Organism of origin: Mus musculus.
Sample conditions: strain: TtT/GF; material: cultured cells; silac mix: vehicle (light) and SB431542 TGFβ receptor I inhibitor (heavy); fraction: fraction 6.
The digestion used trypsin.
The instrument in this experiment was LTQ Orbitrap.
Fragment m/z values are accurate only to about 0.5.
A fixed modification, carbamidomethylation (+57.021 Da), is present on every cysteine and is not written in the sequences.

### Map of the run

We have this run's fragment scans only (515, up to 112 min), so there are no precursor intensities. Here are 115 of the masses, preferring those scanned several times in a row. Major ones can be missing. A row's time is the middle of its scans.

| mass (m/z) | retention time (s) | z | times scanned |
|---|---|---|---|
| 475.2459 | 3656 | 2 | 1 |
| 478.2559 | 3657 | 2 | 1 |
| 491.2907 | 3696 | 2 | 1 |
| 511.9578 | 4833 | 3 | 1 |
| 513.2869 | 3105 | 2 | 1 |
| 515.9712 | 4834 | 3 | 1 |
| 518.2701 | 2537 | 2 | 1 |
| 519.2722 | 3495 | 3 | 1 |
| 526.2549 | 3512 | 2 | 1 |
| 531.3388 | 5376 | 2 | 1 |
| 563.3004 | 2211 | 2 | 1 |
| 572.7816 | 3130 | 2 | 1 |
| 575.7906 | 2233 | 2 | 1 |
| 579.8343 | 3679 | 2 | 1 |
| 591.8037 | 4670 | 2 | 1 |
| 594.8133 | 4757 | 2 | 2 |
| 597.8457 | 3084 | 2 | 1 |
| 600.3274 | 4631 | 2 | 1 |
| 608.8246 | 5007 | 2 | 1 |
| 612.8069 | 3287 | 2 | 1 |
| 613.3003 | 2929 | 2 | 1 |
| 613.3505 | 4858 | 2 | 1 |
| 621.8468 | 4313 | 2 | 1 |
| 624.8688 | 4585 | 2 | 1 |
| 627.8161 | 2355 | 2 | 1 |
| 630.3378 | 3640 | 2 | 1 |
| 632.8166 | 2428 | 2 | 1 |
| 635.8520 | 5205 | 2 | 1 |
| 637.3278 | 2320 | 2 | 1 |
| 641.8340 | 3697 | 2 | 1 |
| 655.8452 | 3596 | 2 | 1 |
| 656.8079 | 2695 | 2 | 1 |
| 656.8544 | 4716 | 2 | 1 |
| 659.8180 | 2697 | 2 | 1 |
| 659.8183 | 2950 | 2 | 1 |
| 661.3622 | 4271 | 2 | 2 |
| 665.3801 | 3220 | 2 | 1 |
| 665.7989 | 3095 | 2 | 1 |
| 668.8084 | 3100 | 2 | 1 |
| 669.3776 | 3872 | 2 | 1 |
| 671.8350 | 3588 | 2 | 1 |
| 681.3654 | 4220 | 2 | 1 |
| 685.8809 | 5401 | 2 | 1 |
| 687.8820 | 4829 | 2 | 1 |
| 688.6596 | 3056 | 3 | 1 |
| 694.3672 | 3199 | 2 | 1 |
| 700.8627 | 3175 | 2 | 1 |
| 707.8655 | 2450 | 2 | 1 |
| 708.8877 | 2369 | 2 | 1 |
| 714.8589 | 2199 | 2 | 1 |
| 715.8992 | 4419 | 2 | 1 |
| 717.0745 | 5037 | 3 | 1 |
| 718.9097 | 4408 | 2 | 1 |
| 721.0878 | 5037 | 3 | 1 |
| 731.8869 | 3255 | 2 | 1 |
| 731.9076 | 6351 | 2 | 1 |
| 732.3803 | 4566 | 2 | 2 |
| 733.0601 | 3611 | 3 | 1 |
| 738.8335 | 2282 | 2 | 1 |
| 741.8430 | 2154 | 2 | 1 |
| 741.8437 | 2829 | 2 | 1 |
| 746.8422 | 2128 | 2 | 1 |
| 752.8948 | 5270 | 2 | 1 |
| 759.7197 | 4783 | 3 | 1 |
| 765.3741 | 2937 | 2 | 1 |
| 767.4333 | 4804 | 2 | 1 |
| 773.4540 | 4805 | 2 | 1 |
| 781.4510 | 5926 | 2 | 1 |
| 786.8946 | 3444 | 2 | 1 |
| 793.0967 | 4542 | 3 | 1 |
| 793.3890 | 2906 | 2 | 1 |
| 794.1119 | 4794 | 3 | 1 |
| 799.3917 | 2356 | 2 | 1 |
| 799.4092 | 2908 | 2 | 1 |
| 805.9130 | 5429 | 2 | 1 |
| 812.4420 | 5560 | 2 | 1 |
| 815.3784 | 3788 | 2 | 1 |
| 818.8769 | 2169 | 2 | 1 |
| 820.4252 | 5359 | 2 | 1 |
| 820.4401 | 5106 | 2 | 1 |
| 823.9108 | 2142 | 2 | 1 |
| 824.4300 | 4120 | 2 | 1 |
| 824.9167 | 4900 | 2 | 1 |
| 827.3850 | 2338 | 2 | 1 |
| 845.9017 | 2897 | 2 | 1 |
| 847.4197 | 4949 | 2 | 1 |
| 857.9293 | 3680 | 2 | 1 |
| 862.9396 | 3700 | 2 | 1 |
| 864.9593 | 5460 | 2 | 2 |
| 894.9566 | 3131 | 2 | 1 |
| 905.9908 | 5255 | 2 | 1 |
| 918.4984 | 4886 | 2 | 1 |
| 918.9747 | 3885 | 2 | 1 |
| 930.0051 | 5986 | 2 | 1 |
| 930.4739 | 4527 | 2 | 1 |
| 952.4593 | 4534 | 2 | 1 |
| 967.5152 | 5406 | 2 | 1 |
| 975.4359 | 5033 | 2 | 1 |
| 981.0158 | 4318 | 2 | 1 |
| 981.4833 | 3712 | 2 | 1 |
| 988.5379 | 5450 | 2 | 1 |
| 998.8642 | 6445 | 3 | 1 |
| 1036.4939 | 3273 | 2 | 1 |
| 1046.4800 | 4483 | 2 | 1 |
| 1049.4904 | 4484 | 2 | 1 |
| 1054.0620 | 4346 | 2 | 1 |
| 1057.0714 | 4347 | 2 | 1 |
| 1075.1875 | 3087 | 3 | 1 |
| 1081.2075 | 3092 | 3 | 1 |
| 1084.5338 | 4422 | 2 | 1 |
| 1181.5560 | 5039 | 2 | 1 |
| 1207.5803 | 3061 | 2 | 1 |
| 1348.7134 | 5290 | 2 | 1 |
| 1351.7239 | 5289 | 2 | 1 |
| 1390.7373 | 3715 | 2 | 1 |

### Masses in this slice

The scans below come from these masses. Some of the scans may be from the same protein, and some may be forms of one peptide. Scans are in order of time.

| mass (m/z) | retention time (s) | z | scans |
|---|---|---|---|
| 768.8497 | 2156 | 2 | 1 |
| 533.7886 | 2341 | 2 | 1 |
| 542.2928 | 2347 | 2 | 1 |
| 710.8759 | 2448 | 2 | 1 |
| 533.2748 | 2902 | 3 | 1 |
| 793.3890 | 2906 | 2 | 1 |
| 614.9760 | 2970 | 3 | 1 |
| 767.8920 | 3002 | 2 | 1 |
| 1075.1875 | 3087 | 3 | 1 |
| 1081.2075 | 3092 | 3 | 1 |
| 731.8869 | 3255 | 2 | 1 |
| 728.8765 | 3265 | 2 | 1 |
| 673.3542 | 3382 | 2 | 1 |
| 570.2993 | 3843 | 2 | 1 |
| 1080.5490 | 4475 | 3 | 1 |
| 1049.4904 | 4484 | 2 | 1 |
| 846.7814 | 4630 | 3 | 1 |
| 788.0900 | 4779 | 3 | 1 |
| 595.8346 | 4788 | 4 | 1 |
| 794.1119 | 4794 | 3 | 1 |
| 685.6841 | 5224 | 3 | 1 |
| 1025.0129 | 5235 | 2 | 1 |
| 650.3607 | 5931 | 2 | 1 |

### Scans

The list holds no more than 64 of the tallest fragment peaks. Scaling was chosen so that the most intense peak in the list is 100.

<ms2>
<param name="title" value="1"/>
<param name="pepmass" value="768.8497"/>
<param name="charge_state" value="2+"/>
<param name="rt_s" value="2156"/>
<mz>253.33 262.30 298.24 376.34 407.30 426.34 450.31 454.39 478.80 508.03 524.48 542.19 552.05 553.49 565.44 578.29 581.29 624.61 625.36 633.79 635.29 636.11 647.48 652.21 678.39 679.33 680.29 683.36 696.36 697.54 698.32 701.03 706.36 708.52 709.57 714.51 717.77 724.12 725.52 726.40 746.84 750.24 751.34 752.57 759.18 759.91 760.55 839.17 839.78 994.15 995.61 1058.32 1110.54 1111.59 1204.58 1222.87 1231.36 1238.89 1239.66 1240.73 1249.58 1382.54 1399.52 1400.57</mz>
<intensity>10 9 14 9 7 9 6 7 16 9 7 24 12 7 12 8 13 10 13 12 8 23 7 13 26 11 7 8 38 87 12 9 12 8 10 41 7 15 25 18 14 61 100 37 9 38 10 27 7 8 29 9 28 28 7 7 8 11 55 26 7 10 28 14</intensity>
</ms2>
Match: HCEDGVCTVTAGPK[Label:13C(6)] 0.99
Peak labels: {"298.24": "b2", "542.19": "b4", "578.29": "y6", "581.29": "b5-H2O", "759.91": "parent-H2O(2+)", "995.61": "y10", "1058.32": "b9", "1110.54": "y11", "1239.66": "y12", "1240.73": "y12 iso1", "1382.54": "y13-NH3", "1399.52": "y13", "1400.57": "y13 iso1"}

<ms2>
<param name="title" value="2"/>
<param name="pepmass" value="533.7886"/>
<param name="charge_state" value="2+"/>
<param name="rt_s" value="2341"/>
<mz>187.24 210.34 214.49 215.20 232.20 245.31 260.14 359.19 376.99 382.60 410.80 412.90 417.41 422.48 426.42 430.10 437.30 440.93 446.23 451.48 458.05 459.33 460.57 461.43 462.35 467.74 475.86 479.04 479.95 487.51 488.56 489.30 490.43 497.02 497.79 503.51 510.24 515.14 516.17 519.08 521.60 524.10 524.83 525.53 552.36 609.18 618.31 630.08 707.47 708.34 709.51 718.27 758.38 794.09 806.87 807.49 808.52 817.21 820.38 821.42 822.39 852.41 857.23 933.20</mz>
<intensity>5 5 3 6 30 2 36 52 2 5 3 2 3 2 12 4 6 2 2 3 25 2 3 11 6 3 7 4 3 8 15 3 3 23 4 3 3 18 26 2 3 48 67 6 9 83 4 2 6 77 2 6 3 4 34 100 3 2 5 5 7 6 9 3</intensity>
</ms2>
Match: CVVVGDGAVGK[Label:13C(6)] 0.99
Peak labels: {"232.20": "a2", "260.14": "b2", "359.19": "b3", "437.30": "y5", "458.05": "b4", "497.02": "b5-H2O", "515.14": "b5", "524.83": "parent-H2O(2+)", "552.36": "y6", "609.18": "y7", "708.34": "y8", "709.51": "y8 iso1", "758.38": "b8", "807.49": "y9", "808.52": "y9 iso1", "857.23": "b9"}

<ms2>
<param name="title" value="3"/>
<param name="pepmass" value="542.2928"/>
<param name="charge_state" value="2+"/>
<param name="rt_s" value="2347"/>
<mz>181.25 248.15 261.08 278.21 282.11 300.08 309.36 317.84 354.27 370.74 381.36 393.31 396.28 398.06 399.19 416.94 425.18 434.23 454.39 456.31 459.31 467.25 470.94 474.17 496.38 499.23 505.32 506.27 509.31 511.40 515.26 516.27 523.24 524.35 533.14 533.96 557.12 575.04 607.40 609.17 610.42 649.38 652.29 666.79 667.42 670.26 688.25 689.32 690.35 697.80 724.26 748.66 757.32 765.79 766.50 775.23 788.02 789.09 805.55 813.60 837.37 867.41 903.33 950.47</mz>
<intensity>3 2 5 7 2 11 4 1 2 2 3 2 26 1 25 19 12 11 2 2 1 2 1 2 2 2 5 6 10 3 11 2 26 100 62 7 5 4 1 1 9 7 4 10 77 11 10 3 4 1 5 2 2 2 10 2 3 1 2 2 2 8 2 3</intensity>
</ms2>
Match: DTTVGTLSQR[Label:13C(6)] 0.99
Peak labels: {"181.25": "y1", "300.08": "b3-H2O", "309.36": "y2", "396.28": "y3", "399.19": "b4-H2O", "434.23": "y8(2+)", "474.17": "b5", "509.31": "y4", "533.14": "parent-H2O(2+)", "610.42": "y5", "649.38": "y6-H2O", "667.42": "y6", "670.26": "b7-H2O", "688.25": "b7", "689.32": "b7 iso1", "766.50": "y7", "903.33": "b9", "950.47": "y9-H2O"}

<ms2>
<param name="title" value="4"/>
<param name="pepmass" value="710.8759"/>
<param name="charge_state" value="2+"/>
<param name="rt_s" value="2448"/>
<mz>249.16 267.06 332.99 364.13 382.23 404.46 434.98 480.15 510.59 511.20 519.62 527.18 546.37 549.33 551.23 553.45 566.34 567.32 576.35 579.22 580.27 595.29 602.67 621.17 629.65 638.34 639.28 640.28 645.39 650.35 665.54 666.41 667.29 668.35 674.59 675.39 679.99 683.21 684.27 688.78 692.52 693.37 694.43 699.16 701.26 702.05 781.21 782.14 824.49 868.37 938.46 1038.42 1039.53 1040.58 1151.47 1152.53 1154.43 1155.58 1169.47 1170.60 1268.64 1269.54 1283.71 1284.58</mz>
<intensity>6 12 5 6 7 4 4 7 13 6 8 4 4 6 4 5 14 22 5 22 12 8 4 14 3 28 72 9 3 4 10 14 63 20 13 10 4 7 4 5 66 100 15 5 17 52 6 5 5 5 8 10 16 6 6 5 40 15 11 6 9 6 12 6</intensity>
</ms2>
Match: HEDTNLASSTIVK[Label:13C(6)] 0.99
Peak labels: {"249.16": "b2-H2O", "267.06": "b2", "364.13": "b3-H2O", "553.45": "y5", "579.22": "b5-H2O", "693.37": "y7-H2O or b6-NH3", "702.05": "parent-H2O(2+)", "781.21": "b7", "824.49": "y8", "868.37": "b8", "938.46": "y9", "1038.42": "b10-H2O", "1039.53": "y10", "1040.58": "y10 iso1", "1151.47": "b11-H2O", "1154.43": "y11", "1155.58": "y11 iso1", "1169.47": "b11", "1170.60": "b11 iso1", "1268.64": "b12", "1269.54": "b12 iso1", "1283.71": "y12", "1284.58": "y12 iso1"}

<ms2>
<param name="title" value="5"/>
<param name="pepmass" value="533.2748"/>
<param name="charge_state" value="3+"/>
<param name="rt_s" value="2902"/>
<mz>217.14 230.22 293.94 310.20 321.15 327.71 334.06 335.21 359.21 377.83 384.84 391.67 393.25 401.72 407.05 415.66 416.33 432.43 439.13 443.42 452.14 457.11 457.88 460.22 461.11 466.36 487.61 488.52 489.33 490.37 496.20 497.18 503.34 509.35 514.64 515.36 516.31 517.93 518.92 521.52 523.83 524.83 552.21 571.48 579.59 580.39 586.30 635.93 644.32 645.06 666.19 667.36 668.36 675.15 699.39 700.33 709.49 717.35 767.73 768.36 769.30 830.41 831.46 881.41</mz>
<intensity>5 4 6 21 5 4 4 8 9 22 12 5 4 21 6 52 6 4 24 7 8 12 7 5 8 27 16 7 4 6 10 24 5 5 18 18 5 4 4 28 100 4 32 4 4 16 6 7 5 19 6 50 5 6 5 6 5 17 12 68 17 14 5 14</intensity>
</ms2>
Match: NK[Label:13C(6)]HEAMITDLEER[Label:13C(6)] 0.99
Peak labels: {"310.20": "y2", "359.21": "b6(2+)", "384.84": "y6(2+)", "415.66": "b7(2+)", "439.13": "y3", "466.36": "b8(2+)", "497.18": "b4-H2O", "523.83": "b9(2+)", "552.21": "y4", "580.39": "b10(2+)", "586.30": "b5", "645.06": "b11(2+)", "667.36": "y5", "668.36": "y5 iso1", "709.49": "b12(2+)", "717.35": "b6", "768.36": "y6", "769.30": "y6 iso1", "830.41": "b7", "831.46": "b7 iso1", "881.41": "y7"}

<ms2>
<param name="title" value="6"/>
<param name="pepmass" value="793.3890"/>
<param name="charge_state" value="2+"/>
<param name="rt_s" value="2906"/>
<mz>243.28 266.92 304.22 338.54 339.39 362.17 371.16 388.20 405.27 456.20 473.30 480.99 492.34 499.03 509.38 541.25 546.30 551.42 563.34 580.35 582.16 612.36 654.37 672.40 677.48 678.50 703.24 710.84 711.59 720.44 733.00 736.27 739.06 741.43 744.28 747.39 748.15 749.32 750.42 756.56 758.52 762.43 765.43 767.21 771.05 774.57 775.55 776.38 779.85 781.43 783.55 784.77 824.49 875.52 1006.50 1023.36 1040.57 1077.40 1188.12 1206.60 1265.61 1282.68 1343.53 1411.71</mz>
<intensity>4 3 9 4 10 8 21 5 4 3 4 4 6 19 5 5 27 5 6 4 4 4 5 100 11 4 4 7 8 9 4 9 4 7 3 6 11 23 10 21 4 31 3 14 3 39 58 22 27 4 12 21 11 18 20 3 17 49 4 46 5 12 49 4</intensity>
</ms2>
Match: NKHEAMITDLEER 0.99
Peak labels: {"243.28": "b2", "304.22": "y2", "362.17": "b3-H2O", "492.34": "b4-NH3", "509.38": "b4", "546.30": "y4", "563.34": "b5-NH3", "580.35": "b5", "672.40": "y11(2+)", "736.27": "y12(2+)", "762.43": "y6", "824.49": "b7", "875.52": "y7", "1006.50": "y8", "1040.57": "b9", "1077.40": "y9", "1206.60": "y10", "1265.61": "b11-NH3", "1282.68": "b11", "1343.53": "y11", "1411.71": "b12"}

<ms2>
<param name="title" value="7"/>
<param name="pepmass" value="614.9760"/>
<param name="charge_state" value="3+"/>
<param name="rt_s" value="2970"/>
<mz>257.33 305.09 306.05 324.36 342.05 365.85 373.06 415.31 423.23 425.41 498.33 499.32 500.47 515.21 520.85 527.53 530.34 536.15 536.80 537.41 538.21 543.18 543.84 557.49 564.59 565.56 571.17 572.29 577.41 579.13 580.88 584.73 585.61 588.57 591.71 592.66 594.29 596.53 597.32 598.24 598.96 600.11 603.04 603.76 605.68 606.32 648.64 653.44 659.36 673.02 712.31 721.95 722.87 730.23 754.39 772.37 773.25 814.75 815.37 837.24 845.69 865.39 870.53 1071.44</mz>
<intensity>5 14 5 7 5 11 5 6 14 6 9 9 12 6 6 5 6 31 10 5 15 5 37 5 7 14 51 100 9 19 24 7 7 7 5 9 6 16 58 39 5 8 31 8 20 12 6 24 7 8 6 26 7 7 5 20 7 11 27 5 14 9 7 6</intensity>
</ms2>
Match: LTWHAYPEDAENK[Label:13C(6)]EK[Label:13C(6)] 0.99
Peak labels: {"305.09": "b5(2+)", "365.85": "y6(2+)", "423.23": "y7(2+)", "530.34": "y4", "536.15": "y9(2+)", "538.21": "b4", "543.84": "y13(3+)", "557.49": "b9(2+)", "577.41": "y14(3+)", "592.66": "b10(2+)", "653.44": "y11(2+)", "659.36": "y5", "712.31": "y6-H2O", "721.95": "y12(2+)", "754.39": "b6-H2O", "772.37": "b6", "773.25": "b6 iso1", "815.37": "y13(2+)", "865.39": "y14(2+)", "1071.44": "y9"}

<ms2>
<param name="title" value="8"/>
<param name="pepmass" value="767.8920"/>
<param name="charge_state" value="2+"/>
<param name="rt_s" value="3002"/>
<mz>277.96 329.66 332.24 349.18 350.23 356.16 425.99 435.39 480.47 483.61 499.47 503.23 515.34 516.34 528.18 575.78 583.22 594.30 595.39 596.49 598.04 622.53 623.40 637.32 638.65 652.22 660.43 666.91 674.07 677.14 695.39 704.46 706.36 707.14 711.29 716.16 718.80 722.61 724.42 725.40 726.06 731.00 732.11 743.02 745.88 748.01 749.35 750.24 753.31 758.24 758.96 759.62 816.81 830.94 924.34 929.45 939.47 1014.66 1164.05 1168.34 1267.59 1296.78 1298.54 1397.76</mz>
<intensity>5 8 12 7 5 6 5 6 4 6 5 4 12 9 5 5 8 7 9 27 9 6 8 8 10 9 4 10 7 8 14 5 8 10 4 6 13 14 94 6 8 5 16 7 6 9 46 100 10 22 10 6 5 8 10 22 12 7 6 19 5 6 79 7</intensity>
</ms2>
Match: HVLQQFADNDVSR[Label:13C(6)] 0.99
Peak labels: {"332.24": "b3-H2O", "349.18": "y3-H2O", "356.16": "y6(2+)", "596.49": "y5", "711.29": "y6", "753.31": "b6", "758.96": "parent-H2O(2+)", "929.45": "y8", "939.47": "b8", "1168.34": "b10 or y10-NH3", "1267.59": "b11", "1298.54": "y11", "1397.76": "y12"}

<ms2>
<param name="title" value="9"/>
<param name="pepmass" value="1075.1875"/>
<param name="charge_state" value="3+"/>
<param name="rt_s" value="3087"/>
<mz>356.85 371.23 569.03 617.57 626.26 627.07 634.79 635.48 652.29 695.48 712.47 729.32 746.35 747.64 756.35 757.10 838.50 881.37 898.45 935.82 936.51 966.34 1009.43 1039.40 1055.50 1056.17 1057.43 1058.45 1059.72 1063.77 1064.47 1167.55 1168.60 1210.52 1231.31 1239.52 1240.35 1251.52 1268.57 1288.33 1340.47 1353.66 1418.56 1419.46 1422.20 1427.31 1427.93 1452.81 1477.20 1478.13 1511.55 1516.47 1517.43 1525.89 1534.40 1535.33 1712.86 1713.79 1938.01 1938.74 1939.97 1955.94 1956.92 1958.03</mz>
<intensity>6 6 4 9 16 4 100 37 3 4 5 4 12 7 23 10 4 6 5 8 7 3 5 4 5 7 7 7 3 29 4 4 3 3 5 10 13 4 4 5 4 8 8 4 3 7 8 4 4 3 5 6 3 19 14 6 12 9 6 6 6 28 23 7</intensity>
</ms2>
Match: RPQYSNPPVQGEVMEGADNQGAGEQGRPVR 0.90
Peak labels: {"356.85": "y6(2+)", "371.23": "y3", "634.79": "y12(2+)", "695.48": "y6-NH3", "712.47": "y6", "746.35": "b6", "756.35": "y15(2+)", "898.45": "y8", "935.82": "y18(2+)", "1039.40": "b9", "1167.55": "b10", "1168.60": "b10 iso1", "1239.52": "y24(2+)", "1268.57": "y12", "1353.66": "b12", "1427.31": "b27(2+)", "1452.81": "b13", "1534.40": "y29(2+)", "1712.86": "b15", "1713.79": "b15 iso1", "1955.94": "b18", "1956.92": "b18 iso1"}

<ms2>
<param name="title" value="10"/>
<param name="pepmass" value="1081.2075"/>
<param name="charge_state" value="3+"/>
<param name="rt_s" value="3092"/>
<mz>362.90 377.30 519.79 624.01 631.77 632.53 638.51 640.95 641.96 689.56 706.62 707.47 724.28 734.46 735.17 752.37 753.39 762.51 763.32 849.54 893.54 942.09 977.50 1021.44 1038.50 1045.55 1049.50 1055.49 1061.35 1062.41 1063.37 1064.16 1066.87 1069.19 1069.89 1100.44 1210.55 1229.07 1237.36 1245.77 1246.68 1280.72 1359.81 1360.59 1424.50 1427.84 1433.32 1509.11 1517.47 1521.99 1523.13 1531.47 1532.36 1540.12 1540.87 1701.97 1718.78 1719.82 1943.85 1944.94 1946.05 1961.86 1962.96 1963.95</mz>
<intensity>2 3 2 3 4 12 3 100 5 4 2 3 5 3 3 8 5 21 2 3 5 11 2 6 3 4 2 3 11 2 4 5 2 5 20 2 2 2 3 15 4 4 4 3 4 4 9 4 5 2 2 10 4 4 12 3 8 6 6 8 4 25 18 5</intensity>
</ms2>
Match: R[Label:13C(6)]PQYSNPPVQGEVMEGADNQGAGEQGR[Label:13C(6)]PVR[Label:13C(6)] 0.90
Peak labels: {"362.90": "y6(2+)", "377.30": "y3", "519.79": "y10(2+)", "640.95": "y12(2+)", "707.47": "y6-NH3", "752.37": "b6", "753.39": "b6 iso1", "762.51": "y15(2+)", "849.54": "b7", "893.54": "y8-NH3", "942.09": "y18(2+)", "1045.55": "b9", "1245.77": "y24(2+)", "1280.72": "y12", "1359.81": "b12", "1427.84": "y27(2+)", "1433.32": "b27(2+)", "1531.47": "b29(2+) or y29-H2O(2+)", "1540.12": "y29(2+)", "1718.78": "b15", "1719.82": "b15 iso1", "1943.85": "b18-H2O", "1944.94": "b18-NH3", "1946.05": "b18-NH3 iso1", "1961.86": "b18", "1962.96": "b18 iso1"}

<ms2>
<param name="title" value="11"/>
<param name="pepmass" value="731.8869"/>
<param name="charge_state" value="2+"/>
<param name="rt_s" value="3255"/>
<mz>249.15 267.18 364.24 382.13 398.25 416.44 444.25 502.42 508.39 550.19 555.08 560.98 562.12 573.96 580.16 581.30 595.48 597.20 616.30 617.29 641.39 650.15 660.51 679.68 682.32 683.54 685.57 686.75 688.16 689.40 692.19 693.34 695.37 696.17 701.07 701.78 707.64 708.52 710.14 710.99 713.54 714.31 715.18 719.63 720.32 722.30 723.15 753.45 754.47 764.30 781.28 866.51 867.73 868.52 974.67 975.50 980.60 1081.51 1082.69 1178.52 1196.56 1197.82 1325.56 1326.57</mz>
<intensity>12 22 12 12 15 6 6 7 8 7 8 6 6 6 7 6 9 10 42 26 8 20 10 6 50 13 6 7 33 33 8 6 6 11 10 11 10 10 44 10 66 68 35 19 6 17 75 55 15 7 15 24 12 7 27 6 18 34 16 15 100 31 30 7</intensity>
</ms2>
Match: HEDTNLASSTLLR[Label:13C(6)] 0.50; alternatively HEDTNLASSTILR[Label:13C(6)] 0.50
Peak labels (first sequence): {"249.15": "b2-H2O", "267.18": "b2", "364.24": "b3-H2O", "382.13": "b3", "508.39": "y4", "580.16": "b5-NH3", "595.48": "y5", "597.20": "b5", "682.32": "y6", "692.19": "b6-H2O", "710.14": "b6", "710.99": "b6 iso1", "723.15": "parent-H2O(2+)", "753.45": "y7", "754.47": "y7 iso1", "764.30": "b7-NH3", "781.28": "b7", "866.51": "y8", "980.60": "y9", "1081.51": "y10", "1082.69": "y10 iso1", "1178.52": "y11-H2O", "1196.56": "y11", "1325.56": "y12", "1326.57": "y12 iso1"}

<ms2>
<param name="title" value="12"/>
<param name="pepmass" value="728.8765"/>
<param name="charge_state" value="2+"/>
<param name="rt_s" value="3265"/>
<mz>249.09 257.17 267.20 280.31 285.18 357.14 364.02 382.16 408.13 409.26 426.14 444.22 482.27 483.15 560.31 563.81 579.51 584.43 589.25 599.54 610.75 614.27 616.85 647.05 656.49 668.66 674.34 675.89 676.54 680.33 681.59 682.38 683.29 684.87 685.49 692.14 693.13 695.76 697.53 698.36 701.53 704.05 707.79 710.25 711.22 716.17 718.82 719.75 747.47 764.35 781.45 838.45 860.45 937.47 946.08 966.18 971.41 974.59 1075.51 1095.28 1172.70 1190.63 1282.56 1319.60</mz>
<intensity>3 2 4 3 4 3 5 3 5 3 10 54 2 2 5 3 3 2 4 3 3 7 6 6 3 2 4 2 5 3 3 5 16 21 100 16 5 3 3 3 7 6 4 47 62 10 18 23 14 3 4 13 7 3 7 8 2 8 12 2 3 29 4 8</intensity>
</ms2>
Match: HEDTNLASSTLLR 0.50; alternatively HEDTNLASSTILR 0.50
Peak labels (first sequence): {"249.09": "b2-H2O", "267.20": "b2", "364.02": "b3-H2O", "382.16": "b3", "426.14": "b8-NH3(2+) or b8-H2O(2+)", "483.15": "b4", "589.25": "y5", "692.14": "b6-H2O", "693.13": "b6-H2O iso1", "710.25": "b6", "719.75": "parent-H2O(2+)", "747.47": "y7", "764.35": "b7-NH3", "781.45": "b7", "860.45": "y8", "937.47": "b9-H2O", "974.59": "y9", "1075.51": "y10", "1190.63": "y11", "1282.56": "b12", "1319.60": "y12"}

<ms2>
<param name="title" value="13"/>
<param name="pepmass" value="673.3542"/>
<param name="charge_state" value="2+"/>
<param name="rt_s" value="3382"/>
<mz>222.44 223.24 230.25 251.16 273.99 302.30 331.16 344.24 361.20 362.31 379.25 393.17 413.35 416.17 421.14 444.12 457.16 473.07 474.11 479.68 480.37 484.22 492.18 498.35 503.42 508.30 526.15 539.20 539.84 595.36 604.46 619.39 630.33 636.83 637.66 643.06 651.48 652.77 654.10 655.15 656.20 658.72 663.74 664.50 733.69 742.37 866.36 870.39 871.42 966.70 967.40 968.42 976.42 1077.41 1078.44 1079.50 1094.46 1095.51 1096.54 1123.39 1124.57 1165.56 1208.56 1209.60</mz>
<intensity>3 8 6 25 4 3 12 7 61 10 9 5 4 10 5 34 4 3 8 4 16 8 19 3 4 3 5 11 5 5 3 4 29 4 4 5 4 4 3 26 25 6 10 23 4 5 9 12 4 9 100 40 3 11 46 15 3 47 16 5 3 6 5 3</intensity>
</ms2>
Match: HIQPGAFDALDR[Label:13C(6)] 0.99
Peak labels: {"223.24": "a2", "251.16": "b2", "361.20": "b3-H2O", "362.31": "b3-H2O iso1", "379.25": "b3", "480.37": "y4", "484.22": "y9(2+)", "539.20": "y10-H2O(2+)", "595.36": "y5", "604.46": "b6", "664.50": "parent-H2O(2+)", "742.37": "y6", "866.36": "b8", "870.39": "y8", "871.42": "y8 iso1", "967.40": "y9", "968.42": "y9 iso1", "1077.41": "y10-H2O", "1078.44": "y10-NH3", "1079.50": "y10-NH3 iso1", "1095.51": "y10", "1096.54": "y10 iso1", "1165.56": "b11", "1208.56": "y11", "1209.60": "y11 iso1"}

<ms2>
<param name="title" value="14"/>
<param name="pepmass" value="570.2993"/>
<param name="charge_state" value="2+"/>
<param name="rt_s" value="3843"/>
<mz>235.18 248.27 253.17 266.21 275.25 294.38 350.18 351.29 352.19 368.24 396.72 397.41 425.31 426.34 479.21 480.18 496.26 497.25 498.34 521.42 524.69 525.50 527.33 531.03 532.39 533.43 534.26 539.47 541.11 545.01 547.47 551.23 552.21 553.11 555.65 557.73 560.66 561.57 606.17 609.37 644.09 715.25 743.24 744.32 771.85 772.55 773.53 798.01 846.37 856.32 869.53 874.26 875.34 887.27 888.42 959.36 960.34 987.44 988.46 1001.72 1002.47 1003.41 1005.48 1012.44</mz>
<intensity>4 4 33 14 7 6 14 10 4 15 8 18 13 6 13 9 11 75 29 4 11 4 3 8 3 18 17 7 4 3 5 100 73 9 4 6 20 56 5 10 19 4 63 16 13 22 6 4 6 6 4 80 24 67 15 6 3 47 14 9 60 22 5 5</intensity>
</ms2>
Match: HDDYLVMLK[Label:13C(6)] 0.99
Peak labels: {"235.18": "b2-H2O", "248.27": "y2-H2O", "253.17": "b2", "266.21": "y2", "350.18": "b3-H2O", "368.24": "b3", "397.41": "y3", "479.21": "y4-NH3", "496.26": "y4", "531.03": "b4", "561.57": "parent-H2O(2+)", "609.37": "y5", "644.09": "b5", "743.24": "b6", "744.32": "b6 iso1", "772.55": "y6", "773.53": "y6 iso1", "846.37": "a7", "856.32": "b7-H2O", "869.53": "y7-H2O", "874.26": "b7", "875.34": "b7 iso1", "887.27": "y7", "888.42": "y7 iso1", "987.44": "b8", "988.46": "b8 iso1", "1002.47": "y8", "1003.41": "y8 iso1"}

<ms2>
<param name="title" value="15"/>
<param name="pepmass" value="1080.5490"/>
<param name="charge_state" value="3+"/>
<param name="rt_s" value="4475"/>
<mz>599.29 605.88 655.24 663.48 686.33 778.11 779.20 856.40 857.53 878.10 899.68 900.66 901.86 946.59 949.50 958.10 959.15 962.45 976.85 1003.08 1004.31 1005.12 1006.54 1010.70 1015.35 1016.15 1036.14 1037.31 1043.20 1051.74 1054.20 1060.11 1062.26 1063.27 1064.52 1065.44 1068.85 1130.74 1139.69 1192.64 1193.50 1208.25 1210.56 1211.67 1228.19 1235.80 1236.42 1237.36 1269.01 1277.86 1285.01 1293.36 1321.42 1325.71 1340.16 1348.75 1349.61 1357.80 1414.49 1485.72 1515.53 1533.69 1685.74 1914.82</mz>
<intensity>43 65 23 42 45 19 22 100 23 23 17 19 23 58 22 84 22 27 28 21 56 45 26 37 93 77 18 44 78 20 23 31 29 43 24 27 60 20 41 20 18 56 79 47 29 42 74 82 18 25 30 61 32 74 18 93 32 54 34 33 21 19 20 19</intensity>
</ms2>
Match: NDPEILAM[Oxidation]TNLVSAYQNNDITEFEKILK 0.35; alternatively something unlisted 0.65
Peak labels: {"878.10": "y14(2+)", "900.66": "b8", "1003.08": "b18(2+)", "1004.31": "y26(3+)", "1006.54": "y17(2+)", "1051.74": "b19-H2O(2+)", "1054.20": "y18-H2O(2+)", "1063.27": "y18(2+)", "1210.56": "b11-H2O", "1211.67": "b11-H2O iso1", "1235.80": "y10", "1414.49": "b13", "1485.72": "b14"}

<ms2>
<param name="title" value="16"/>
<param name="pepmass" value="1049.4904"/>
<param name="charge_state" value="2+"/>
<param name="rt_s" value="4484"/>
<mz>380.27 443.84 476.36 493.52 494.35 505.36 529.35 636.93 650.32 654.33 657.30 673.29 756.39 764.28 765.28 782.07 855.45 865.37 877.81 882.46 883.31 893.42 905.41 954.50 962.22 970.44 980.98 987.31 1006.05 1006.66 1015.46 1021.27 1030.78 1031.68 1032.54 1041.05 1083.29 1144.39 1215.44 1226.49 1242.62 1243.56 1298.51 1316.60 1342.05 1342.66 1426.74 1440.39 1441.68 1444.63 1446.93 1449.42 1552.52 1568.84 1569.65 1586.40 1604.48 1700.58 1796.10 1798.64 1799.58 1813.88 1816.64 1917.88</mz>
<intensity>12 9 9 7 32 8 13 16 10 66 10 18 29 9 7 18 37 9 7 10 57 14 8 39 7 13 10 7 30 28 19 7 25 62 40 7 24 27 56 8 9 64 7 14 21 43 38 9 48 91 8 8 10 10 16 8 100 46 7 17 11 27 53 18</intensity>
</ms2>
Match: HFIMQVVCEATQCPDTR[Label:13C(6)] 0.99
Peak labels: {"380.27": "b3-H2O", "476.36": "y4-H2O", "494.35": "y4", "529.35": "b4", "654.33": "y5", "657.30": "b5", "756.39": "b6", "764.28": "y6-H2O", "782.07": "y6", "855.45": "b7", "865.37": "y7-H2O", "883.31": "y7", "954.50": "y8", "980.98": "y16(2+)", "987.31": "a8", "1015.46": "b8", "1083.29": "y9", "1144.39": "b9", "1215.44": "b10", "1226.49": "y10-NH3", "1243.56": "y10", "1298.51": "b11-H2O", "1316.60": "b11", "1342.66": "y11", "1426.74": "b12-H2O", "1441.68": "y12", "1444.63": "b12", "1552.52": "y13-NH3", "1569.65": "y13", "1604.48": "b13", "1700.58": "y14", "1798.64": "b15-H2O", "1799.58": "b15-H2O iso1", "1813.88": "y15", "1816.64": "b15", "1917.88": "b16"}

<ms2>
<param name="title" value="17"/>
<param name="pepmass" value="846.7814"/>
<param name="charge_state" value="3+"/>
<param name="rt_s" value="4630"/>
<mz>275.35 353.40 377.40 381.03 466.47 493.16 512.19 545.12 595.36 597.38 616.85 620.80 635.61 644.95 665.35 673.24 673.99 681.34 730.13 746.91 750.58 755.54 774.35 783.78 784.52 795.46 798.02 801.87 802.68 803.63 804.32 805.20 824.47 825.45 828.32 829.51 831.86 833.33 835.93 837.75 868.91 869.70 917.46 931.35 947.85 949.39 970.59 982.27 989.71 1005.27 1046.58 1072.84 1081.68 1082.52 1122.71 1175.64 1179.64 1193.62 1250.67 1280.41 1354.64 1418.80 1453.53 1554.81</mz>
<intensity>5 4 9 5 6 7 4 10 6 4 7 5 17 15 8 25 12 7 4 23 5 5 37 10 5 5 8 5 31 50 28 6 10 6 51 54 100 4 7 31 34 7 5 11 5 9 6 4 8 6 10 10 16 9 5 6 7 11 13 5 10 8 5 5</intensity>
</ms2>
Match: VLR[Label:13C(6)]PPGGGSNFSLGFDEPAEQPVR[Label:13C(6)] 0.90
Peak labels: {"353.40": "y6(2+)", "377.40": "y3", "466.47": "y8(2+)", "545.12": "b11(2+)", "597.38": "y10(2+)", "644.95": "b13(2+)", "673.24": "b14(2+) or y12-H2O(2+)", "746.91": "b15(2+)", "784.52": "y7-H2O", "795.46": "b16-H2O(2+)", "802.68": "y7", "804.32": "b16(2+)", "868.91": "b17(2+)", "917.46": "b18(2+)", "931.35": "y8", "1046.58": "y9", "1072.84": "b21-H2O(2+)", "1081.68": "b21(2+)", "1179.64": "b23(2+)", "1193.62": "y10", "1250.67": "y11"}

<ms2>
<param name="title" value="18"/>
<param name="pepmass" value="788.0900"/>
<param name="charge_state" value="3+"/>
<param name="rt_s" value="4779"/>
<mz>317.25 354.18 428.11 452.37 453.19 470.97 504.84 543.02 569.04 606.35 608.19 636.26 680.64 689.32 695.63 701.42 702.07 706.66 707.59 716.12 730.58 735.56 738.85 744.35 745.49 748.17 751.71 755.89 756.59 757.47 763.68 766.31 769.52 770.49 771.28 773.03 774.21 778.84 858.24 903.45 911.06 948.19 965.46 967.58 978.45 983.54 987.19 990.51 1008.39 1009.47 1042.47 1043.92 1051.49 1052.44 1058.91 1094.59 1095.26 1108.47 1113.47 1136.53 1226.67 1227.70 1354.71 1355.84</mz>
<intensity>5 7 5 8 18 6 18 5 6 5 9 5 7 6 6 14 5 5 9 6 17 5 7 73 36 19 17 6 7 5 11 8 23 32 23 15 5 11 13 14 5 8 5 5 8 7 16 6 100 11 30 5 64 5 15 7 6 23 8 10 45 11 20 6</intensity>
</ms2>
Match: FLEEEVRPLLKPYGNEMAVK 0.99
Peak labels: {"317.25": "y3", "452.37": "b7(2+) or b11(3+)", "504.84": "y9(2+)", "569.04": "y10(2+)", "701.42": "y18(3+)", "730.58": "y13(2+)", "748.17": "y7", "858.24": "y15(2+)", "903.45": "b7", "987.19": "y17(2+)", "990.51": "y9-H2O", "1008.39": "y9", "1009.47": "y9 iso1", "1042.47": "y18-H2O(2+)", "1051.49": "y18(2+)", "1058.91": "b18(2+)", "1108.47": "b19(2+) or y19(2+)", "1113.47": "b9", "1136.53": "y10", "1226.67": "b10", "1227.70": "b10 iso1", "1354.71": "b11", "1355.84": "b11 iso1"}

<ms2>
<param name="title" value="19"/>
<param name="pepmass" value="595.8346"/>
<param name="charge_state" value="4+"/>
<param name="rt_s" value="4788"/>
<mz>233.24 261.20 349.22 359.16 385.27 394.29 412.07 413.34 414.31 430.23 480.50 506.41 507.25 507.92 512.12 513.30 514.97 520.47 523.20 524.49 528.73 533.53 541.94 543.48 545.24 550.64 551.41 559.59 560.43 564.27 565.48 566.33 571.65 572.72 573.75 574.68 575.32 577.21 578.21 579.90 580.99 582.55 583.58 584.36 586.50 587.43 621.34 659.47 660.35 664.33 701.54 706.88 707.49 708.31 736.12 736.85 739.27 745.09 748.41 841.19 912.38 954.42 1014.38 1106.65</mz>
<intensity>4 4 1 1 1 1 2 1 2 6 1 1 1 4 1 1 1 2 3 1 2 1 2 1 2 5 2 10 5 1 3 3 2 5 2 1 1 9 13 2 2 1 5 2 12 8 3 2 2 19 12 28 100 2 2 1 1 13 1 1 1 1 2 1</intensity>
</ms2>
Match: FLEEEVR[Label:13C(6)]PLLK[Label:13C(6)]PYGNEMAVK[Label:13C(6)] 0.99
Peak labels: {"233.24": "a2", "261.20": "b2", "507.92": "y9(2+)", "664.33": "y17(3+)", "701.54": "y18-H2O(3+)", "707.49": "y18(3+)", "745.09": "y19(3+)"}

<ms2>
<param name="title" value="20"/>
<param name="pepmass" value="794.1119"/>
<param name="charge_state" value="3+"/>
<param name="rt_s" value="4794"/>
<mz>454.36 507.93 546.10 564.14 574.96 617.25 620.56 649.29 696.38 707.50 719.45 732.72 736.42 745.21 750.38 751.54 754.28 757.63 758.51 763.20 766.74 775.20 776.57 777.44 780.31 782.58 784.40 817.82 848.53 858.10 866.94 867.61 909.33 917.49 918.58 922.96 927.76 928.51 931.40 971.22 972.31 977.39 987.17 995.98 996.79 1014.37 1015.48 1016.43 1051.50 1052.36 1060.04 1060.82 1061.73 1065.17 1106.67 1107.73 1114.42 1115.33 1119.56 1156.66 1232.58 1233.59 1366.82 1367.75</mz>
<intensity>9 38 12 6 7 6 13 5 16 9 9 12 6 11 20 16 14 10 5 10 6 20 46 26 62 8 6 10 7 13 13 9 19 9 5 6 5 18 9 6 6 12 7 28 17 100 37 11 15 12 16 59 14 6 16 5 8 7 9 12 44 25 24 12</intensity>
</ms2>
Same neutral mass as scan 19, in a different charge state and at about the same time. Shared peaks include scan 19's y9(2+), y18(3+) and y19(3+).
Match: FLEEEVR[Label:13C(6)]PLLK[Label:13C(6)]PYGNEMAVK[Label:13C(6)] 0.99
Peak labels: {"507.93": "y9(2+)", "574.96": "y10(2+)", "617.25": "b10(2+)", "707.50": "y18(3+)", "732.72": "b12(2+)", "745.21": "y19(3+)", "754.28": "y7", "817.82": "y14(2+)", "858.10": "y15-H2O(2+)", "866.94": "y15(2+)", "909.33": "b7", "917.49": "y8", "918.58": "y8 iso1", "931.40": "y16(2+)", "987.17": "y17-H2O(2+)", "995.98": "y17(2+)", "1014.37": "y9", "1015.48": "y9 iso1", "1051.50": "y18-H2O(2+)", "1060.82": "y18(2+)", "1065.17": "b18(2+)", "1114.42": "b19(2+)", "1119.56": "b9", "1232.58": "b10", "1233.59": "b10 iso1", "1366.82": "b11", "1367.75": "b11 iso1"}

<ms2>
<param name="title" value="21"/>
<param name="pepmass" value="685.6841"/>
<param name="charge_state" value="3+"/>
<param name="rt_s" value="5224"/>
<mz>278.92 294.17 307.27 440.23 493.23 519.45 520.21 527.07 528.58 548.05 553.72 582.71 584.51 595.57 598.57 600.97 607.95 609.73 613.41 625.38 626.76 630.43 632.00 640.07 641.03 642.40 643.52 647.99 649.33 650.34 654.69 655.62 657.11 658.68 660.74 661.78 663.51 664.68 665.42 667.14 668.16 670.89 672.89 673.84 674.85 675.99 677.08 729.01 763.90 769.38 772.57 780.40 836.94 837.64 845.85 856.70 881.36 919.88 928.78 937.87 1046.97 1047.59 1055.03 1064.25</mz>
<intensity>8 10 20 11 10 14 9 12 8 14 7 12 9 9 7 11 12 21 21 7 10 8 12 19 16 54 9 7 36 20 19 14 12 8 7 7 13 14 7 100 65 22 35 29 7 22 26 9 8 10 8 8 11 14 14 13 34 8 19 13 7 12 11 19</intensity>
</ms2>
Match: HEALMSDLSAYGSSIQALR[Label:13C(6)] 0.25; alternatively something unlisted 0.75
Peak labels: {"294.17": "y2", "493.23": "y4", "519.45": "b10-H2O(2+)", "528.58": "b10(2+)", "600.97": "b11-H2O(2+)", "609.73": "b11(2+)", "672.89": "b13-H2O(2+)", "780.40": "y7", "845.85": "b16(2+)", "881.36": "b17(2+)", "937.87": "b18(2+)"}

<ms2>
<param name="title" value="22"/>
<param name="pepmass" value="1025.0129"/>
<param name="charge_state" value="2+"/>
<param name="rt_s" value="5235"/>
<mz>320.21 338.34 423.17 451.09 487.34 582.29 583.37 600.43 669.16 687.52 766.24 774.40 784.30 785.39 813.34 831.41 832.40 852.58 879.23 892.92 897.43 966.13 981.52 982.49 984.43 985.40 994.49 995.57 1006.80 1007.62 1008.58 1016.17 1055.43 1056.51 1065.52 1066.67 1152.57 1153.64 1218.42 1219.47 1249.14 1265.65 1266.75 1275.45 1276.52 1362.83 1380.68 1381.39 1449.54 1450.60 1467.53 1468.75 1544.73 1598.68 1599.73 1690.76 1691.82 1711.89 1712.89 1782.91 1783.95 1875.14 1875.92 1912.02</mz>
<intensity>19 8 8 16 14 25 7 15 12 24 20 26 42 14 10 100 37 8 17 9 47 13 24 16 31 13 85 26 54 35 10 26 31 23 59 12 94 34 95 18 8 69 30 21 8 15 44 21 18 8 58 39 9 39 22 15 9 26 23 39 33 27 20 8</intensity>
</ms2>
Match: HEALMSDLSAYGSSIQALR 0.99
Peak labels: {"320.21": "b3-H2O", "338.34": "b3", "423.17": "a4", "451.09": "b4", "487.34": "y4", "582.29": "b5 or y5-H2O", "600.43": "y5", "669.16": "b6", "687.52": "y6", "766.24": "b7-H2O", "774.40": "y7", "784.30": "b7", "785.39": "b7 iso1", "813.34": "y8-H2O", "831.41": "y8", "832.40": "y8 iso1", "879.23": "b8-H2O", "897.43": "b8", "984.43": "b9", "985.40": "b9 iso1", "994.49": "y9", "995.57": "y9 iso1", "1016.17": "parent-H2O(2+)", "1055.43": "b10", "1056.51": "b10 iso1", "1065.52": "y10", "1066.67": "y10 iso1", "1152.57": "y11", "1153.64": "y11 iso1", "1218.42": "b11", "1219.47": "b11 iso1", "1265.65": "y12", "1266.75": "y12 iso1", "1275.45": "b12", "1276.52": "b12 iso1", "1380.68": "y13", "1449.54": "b14", "1450.60": "b14 iso1", "1467.53": "y14", "1544.73": "b15-H2O", "1598.68": "y15", "1599.73": "y15 iso1", "1690.76": "b16", "1691.82": "b16 iso1", "1711.89": "y16", "1712.89": "y16 iso1", "1782.91": "y17", "1783.95": "y17 iso1", "1912.02": "y18"}

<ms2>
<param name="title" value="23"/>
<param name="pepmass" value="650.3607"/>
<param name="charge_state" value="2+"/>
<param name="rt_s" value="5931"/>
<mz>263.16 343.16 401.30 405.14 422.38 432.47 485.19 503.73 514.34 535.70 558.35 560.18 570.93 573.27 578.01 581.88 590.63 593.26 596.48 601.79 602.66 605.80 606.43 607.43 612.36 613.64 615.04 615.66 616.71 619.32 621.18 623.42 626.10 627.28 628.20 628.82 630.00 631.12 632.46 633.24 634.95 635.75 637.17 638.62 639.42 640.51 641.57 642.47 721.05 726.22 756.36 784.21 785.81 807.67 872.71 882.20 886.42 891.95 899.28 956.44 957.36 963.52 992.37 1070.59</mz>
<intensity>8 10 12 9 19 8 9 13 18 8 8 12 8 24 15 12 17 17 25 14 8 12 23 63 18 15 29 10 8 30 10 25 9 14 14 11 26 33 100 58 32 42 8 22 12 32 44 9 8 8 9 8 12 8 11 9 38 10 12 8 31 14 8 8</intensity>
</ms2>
Match: DNIACVILTFK[Label:13C(6)] 0.90
Peak labels: {"343.16": "b3", "401.30": "y3", "514.34": "y4", "535.70": "y9(2+)", "627.28": "y5", "641.57": "parent-H2O(2+)", "726.22": "y6", "886.42": "y7", "899.28": "b8", "957.36": "y8", "1070.59": "y9"}

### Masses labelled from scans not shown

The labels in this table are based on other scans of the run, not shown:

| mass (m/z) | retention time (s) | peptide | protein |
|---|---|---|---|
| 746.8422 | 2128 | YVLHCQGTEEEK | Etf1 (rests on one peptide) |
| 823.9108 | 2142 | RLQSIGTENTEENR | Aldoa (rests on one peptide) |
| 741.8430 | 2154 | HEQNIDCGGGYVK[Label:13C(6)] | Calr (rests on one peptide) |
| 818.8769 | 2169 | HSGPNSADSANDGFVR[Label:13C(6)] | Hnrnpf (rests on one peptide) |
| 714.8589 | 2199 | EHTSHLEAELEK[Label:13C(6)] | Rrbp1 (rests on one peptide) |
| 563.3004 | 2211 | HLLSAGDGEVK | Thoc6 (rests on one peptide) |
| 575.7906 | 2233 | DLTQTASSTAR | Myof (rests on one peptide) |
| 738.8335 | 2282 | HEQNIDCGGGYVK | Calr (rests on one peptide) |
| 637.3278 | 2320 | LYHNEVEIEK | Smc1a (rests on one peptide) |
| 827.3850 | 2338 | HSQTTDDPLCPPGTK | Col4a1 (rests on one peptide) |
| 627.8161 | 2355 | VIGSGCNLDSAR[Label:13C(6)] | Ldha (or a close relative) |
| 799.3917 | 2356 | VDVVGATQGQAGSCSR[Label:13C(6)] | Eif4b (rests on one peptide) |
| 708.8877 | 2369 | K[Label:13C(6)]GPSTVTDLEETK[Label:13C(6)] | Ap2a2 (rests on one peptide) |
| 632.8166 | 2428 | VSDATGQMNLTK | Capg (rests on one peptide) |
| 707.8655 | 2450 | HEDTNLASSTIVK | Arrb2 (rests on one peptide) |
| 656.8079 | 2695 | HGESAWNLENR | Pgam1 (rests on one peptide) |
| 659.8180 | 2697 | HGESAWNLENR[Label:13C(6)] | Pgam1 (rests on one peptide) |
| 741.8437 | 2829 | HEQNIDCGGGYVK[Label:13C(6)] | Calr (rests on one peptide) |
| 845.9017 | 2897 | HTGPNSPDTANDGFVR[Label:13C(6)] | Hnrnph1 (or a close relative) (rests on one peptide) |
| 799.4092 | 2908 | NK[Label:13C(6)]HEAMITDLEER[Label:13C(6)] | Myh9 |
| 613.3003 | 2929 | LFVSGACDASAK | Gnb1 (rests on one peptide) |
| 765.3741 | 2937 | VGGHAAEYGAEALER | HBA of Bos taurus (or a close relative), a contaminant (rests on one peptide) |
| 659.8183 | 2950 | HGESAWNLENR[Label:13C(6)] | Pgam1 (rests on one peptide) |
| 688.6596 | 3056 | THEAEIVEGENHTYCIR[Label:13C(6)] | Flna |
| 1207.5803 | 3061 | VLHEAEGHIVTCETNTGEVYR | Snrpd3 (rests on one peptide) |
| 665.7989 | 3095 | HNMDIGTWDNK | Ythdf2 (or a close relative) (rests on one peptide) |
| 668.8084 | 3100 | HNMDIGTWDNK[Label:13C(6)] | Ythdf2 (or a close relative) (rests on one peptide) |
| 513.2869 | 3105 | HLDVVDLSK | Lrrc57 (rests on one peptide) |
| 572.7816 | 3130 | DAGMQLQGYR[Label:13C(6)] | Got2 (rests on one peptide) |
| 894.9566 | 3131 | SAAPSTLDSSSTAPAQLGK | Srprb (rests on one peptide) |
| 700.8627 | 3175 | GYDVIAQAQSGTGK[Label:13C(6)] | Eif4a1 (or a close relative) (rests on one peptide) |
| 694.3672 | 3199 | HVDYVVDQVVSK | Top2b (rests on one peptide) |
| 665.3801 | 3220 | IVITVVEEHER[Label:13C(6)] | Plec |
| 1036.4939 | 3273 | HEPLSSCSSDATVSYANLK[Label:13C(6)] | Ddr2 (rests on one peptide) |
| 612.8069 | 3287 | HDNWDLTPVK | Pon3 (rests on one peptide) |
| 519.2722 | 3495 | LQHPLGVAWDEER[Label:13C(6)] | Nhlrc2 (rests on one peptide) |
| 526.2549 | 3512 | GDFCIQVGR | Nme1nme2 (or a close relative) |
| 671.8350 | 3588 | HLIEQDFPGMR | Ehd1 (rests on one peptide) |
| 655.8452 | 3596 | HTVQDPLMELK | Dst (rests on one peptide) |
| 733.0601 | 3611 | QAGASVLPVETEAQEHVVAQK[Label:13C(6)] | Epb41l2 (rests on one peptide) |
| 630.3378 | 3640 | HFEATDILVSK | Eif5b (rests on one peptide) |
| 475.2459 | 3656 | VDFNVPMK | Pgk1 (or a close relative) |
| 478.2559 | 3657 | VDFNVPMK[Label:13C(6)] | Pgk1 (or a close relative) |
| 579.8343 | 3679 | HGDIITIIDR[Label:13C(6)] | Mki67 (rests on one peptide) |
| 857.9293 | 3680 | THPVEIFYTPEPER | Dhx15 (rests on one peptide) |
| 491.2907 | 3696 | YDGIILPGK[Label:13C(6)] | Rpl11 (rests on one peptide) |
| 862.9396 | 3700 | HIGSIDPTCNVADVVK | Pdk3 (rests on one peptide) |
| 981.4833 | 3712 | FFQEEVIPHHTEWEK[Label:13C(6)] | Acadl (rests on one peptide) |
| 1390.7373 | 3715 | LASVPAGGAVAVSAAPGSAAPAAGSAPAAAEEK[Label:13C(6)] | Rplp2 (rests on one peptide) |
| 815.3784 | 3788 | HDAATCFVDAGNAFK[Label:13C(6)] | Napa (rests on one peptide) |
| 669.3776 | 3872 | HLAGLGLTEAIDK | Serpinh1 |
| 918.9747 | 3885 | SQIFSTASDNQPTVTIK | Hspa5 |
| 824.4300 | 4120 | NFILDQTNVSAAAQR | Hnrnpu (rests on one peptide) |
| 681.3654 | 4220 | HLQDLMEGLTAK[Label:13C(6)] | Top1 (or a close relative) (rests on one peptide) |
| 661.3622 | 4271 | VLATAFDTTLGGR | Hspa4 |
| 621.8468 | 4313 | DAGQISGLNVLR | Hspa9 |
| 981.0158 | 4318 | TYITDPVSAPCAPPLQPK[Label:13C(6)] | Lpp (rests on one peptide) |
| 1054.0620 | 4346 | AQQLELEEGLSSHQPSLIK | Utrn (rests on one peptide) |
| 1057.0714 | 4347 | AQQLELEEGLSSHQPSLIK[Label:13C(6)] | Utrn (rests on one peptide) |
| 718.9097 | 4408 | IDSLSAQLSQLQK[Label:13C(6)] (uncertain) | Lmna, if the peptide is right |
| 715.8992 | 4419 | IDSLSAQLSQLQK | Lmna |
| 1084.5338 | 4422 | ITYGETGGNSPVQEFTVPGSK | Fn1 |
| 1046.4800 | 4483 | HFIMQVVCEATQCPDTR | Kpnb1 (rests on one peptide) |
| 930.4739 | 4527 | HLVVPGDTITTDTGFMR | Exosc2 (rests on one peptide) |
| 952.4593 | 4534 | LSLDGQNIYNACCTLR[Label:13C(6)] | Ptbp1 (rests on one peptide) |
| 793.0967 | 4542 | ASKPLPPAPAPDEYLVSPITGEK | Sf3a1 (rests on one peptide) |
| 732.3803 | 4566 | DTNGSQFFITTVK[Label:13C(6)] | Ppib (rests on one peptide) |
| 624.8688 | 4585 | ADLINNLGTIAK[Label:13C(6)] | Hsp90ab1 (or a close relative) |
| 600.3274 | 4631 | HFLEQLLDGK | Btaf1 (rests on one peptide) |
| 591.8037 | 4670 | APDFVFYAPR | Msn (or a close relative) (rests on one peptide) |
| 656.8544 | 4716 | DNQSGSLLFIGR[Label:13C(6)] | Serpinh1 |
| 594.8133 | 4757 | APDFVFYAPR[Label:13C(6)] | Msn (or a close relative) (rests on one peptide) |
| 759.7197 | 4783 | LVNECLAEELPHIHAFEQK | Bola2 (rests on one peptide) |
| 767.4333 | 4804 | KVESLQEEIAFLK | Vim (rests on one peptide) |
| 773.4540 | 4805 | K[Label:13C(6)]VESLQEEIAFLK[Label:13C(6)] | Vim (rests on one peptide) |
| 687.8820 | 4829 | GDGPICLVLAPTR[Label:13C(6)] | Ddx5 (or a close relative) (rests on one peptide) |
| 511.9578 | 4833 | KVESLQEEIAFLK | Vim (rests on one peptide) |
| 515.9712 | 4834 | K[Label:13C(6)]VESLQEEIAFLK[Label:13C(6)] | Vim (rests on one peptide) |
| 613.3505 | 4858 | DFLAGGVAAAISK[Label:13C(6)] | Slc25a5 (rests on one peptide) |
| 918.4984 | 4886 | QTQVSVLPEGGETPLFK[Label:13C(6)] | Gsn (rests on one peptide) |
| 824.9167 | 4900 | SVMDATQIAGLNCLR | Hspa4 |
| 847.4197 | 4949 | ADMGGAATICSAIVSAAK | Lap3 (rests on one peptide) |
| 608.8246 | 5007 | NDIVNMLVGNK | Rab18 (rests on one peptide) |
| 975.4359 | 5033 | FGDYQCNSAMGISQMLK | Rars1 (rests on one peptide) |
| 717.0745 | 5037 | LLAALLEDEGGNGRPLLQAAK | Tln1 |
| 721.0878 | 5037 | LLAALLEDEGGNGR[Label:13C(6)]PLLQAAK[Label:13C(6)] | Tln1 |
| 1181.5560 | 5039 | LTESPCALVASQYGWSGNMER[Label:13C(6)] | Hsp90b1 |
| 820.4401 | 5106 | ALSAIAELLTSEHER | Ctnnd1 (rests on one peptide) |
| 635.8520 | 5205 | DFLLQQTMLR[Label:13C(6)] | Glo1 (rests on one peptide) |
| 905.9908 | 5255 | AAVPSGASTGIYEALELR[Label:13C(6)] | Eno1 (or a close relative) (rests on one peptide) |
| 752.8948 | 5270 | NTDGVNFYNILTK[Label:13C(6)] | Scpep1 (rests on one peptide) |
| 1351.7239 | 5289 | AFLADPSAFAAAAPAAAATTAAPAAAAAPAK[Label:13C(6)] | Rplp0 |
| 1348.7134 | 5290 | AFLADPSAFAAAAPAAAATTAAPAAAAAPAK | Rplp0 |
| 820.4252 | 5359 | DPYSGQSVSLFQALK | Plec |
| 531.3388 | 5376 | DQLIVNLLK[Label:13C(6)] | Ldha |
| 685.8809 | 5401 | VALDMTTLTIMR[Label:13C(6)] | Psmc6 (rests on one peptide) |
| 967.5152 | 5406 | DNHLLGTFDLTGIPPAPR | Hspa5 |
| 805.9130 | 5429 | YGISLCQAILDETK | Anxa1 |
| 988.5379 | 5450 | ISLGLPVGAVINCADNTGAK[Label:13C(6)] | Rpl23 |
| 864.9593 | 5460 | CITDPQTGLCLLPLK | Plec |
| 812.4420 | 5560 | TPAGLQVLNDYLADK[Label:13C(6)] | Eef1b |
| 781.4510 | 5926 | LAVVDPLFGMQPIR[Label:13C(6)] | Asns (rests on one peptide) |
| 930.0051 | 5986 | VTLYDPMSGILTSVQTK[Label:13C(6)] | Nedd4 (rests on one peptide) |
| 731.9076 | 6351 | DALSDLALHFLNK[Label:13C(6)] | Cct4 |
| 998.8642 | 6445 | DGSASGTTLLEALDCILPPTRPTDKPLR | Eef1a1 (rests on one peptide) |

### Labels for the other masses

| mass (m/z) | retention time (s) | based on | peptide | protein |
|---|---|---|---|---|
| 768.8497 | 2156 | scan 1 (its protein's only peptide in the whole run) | HCEDGVCTVTAGPK[Label:13C(6)] | Nfkb1 (rests on one peptide) |
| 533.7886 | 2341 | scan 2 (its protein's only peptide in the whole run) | CVVVGDGAVGK[Label:13C(6)] | Rac1 (or a close relative) (rests on one peptide) |
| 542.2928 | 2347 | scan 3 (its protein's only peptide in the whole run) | DTTVGTLSQR[Label:13C(6)] | Psmd7 (rests on one peptide) |
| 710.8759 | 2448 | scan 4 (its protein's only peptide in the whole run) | HEDTNLASSTIVK[Label:13C(6)] | Arrb2 (rests on one peptide) |
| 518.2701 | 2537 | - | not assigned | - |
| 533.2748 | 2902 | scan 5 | NK[Label:13C(6)]HEAMITDLEER[Label:13C(6)] | Myh9 |
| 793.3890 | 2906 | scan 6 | NKHEAMITDLEER | Myh9 |
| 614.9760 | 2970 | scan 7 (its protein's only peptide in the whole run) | LTWHAYPEDAENK[Label:13C(6)]EK[Label:13C(6)] | Cbx5 (rests on one peptide) |
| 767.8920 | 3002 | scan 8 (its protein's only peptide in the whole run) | HVLQQFADNDVSR[Label:13C(6)] | Hsd17b4 (rests on one peptide) |
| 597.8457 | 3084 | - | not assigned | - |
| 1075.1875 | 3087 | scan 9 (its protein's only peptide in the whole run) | RPQYSNPPVQGEVMEGADNQGAGEQGRPVR | Ybx1 (rests on one peptide) |
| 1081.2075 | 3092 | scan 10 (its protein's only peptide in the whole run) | R[Label:13C(6)]PQYSNPPVQGEVMEGADNQGAGEQGR[Label:13C(6)]PVR[Label:13C(6)] | Ybx1 (rests on one peptide) |
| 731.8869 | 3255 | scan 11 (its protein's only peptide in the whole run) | HEDTNLASSTLLR[Label:13C(6)] (I or L uncertain) | Arr3 (or a close relative) (rests on one peptide) |
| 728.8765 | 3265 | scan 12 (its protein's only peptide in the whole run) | HEDTNLASSTLLR (I or L uncertain) | Arr3 (or a close relative) (rests on one peptide) |
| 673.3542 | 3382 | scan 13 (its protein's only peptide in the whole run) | HIQPGAFDALDR[Label:13C(6)] | Vasn (rests on one peptide) |
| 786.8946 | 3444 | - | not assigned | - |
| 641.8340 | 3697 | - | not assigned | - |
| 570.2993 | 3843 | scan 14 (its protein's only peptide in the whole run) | HDDYLVMLK[Label:13C(6)] | RTRAF (rests on one peptide) |
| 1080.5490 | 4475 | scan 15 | NDPEILAM[Oxidation]TNLVSAYQNNDITEFEKILK (only a guess) | - |
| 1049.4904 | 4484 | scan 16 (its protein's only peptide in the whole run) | HFIMQVVCEATQCPDTR[Label:13C(6)] | Kpnb1 (rests on one peptide) |
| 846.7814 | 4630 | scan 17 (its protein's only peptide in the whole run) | VLR[Label:13C(6)]PPGGGSNFSLGFDEPAEQPVR[Label:13C(6)] | Jpt1 (rests on one peptide) |
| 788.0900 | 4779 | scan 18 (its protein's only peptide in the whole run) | FLEEEVRPLLKPYGNEMAVK | Adsl (rests on one peptide) |
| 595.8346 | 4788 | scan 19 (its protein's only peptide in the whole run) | FLEEEVR[Label:13C(6)]PLLK[Label:13C(6)]PYGNEMAVK[Label:13C(6)] | Adsl (rests on one peptide) |
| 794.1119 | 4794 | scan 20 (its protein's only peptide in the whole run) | FLEEEVR[Label:13C(6)]PLLK[Label:13C(6)]PYGNEMAVK[Label:13C(6)] | Adsl (rests on one peptide) |
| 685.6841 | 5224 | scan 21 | HEALMSDLSAYGSSIQALR[Label:13C(6)] (only a guess) | Sptan1, if the peptide is right |
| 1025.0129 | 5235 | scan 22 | HEALMSDLSAYGSSIQALR | Sptan1 |
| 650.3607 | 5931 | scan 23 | DNIACVILTFK[Label:13C(6)] | G6pdx |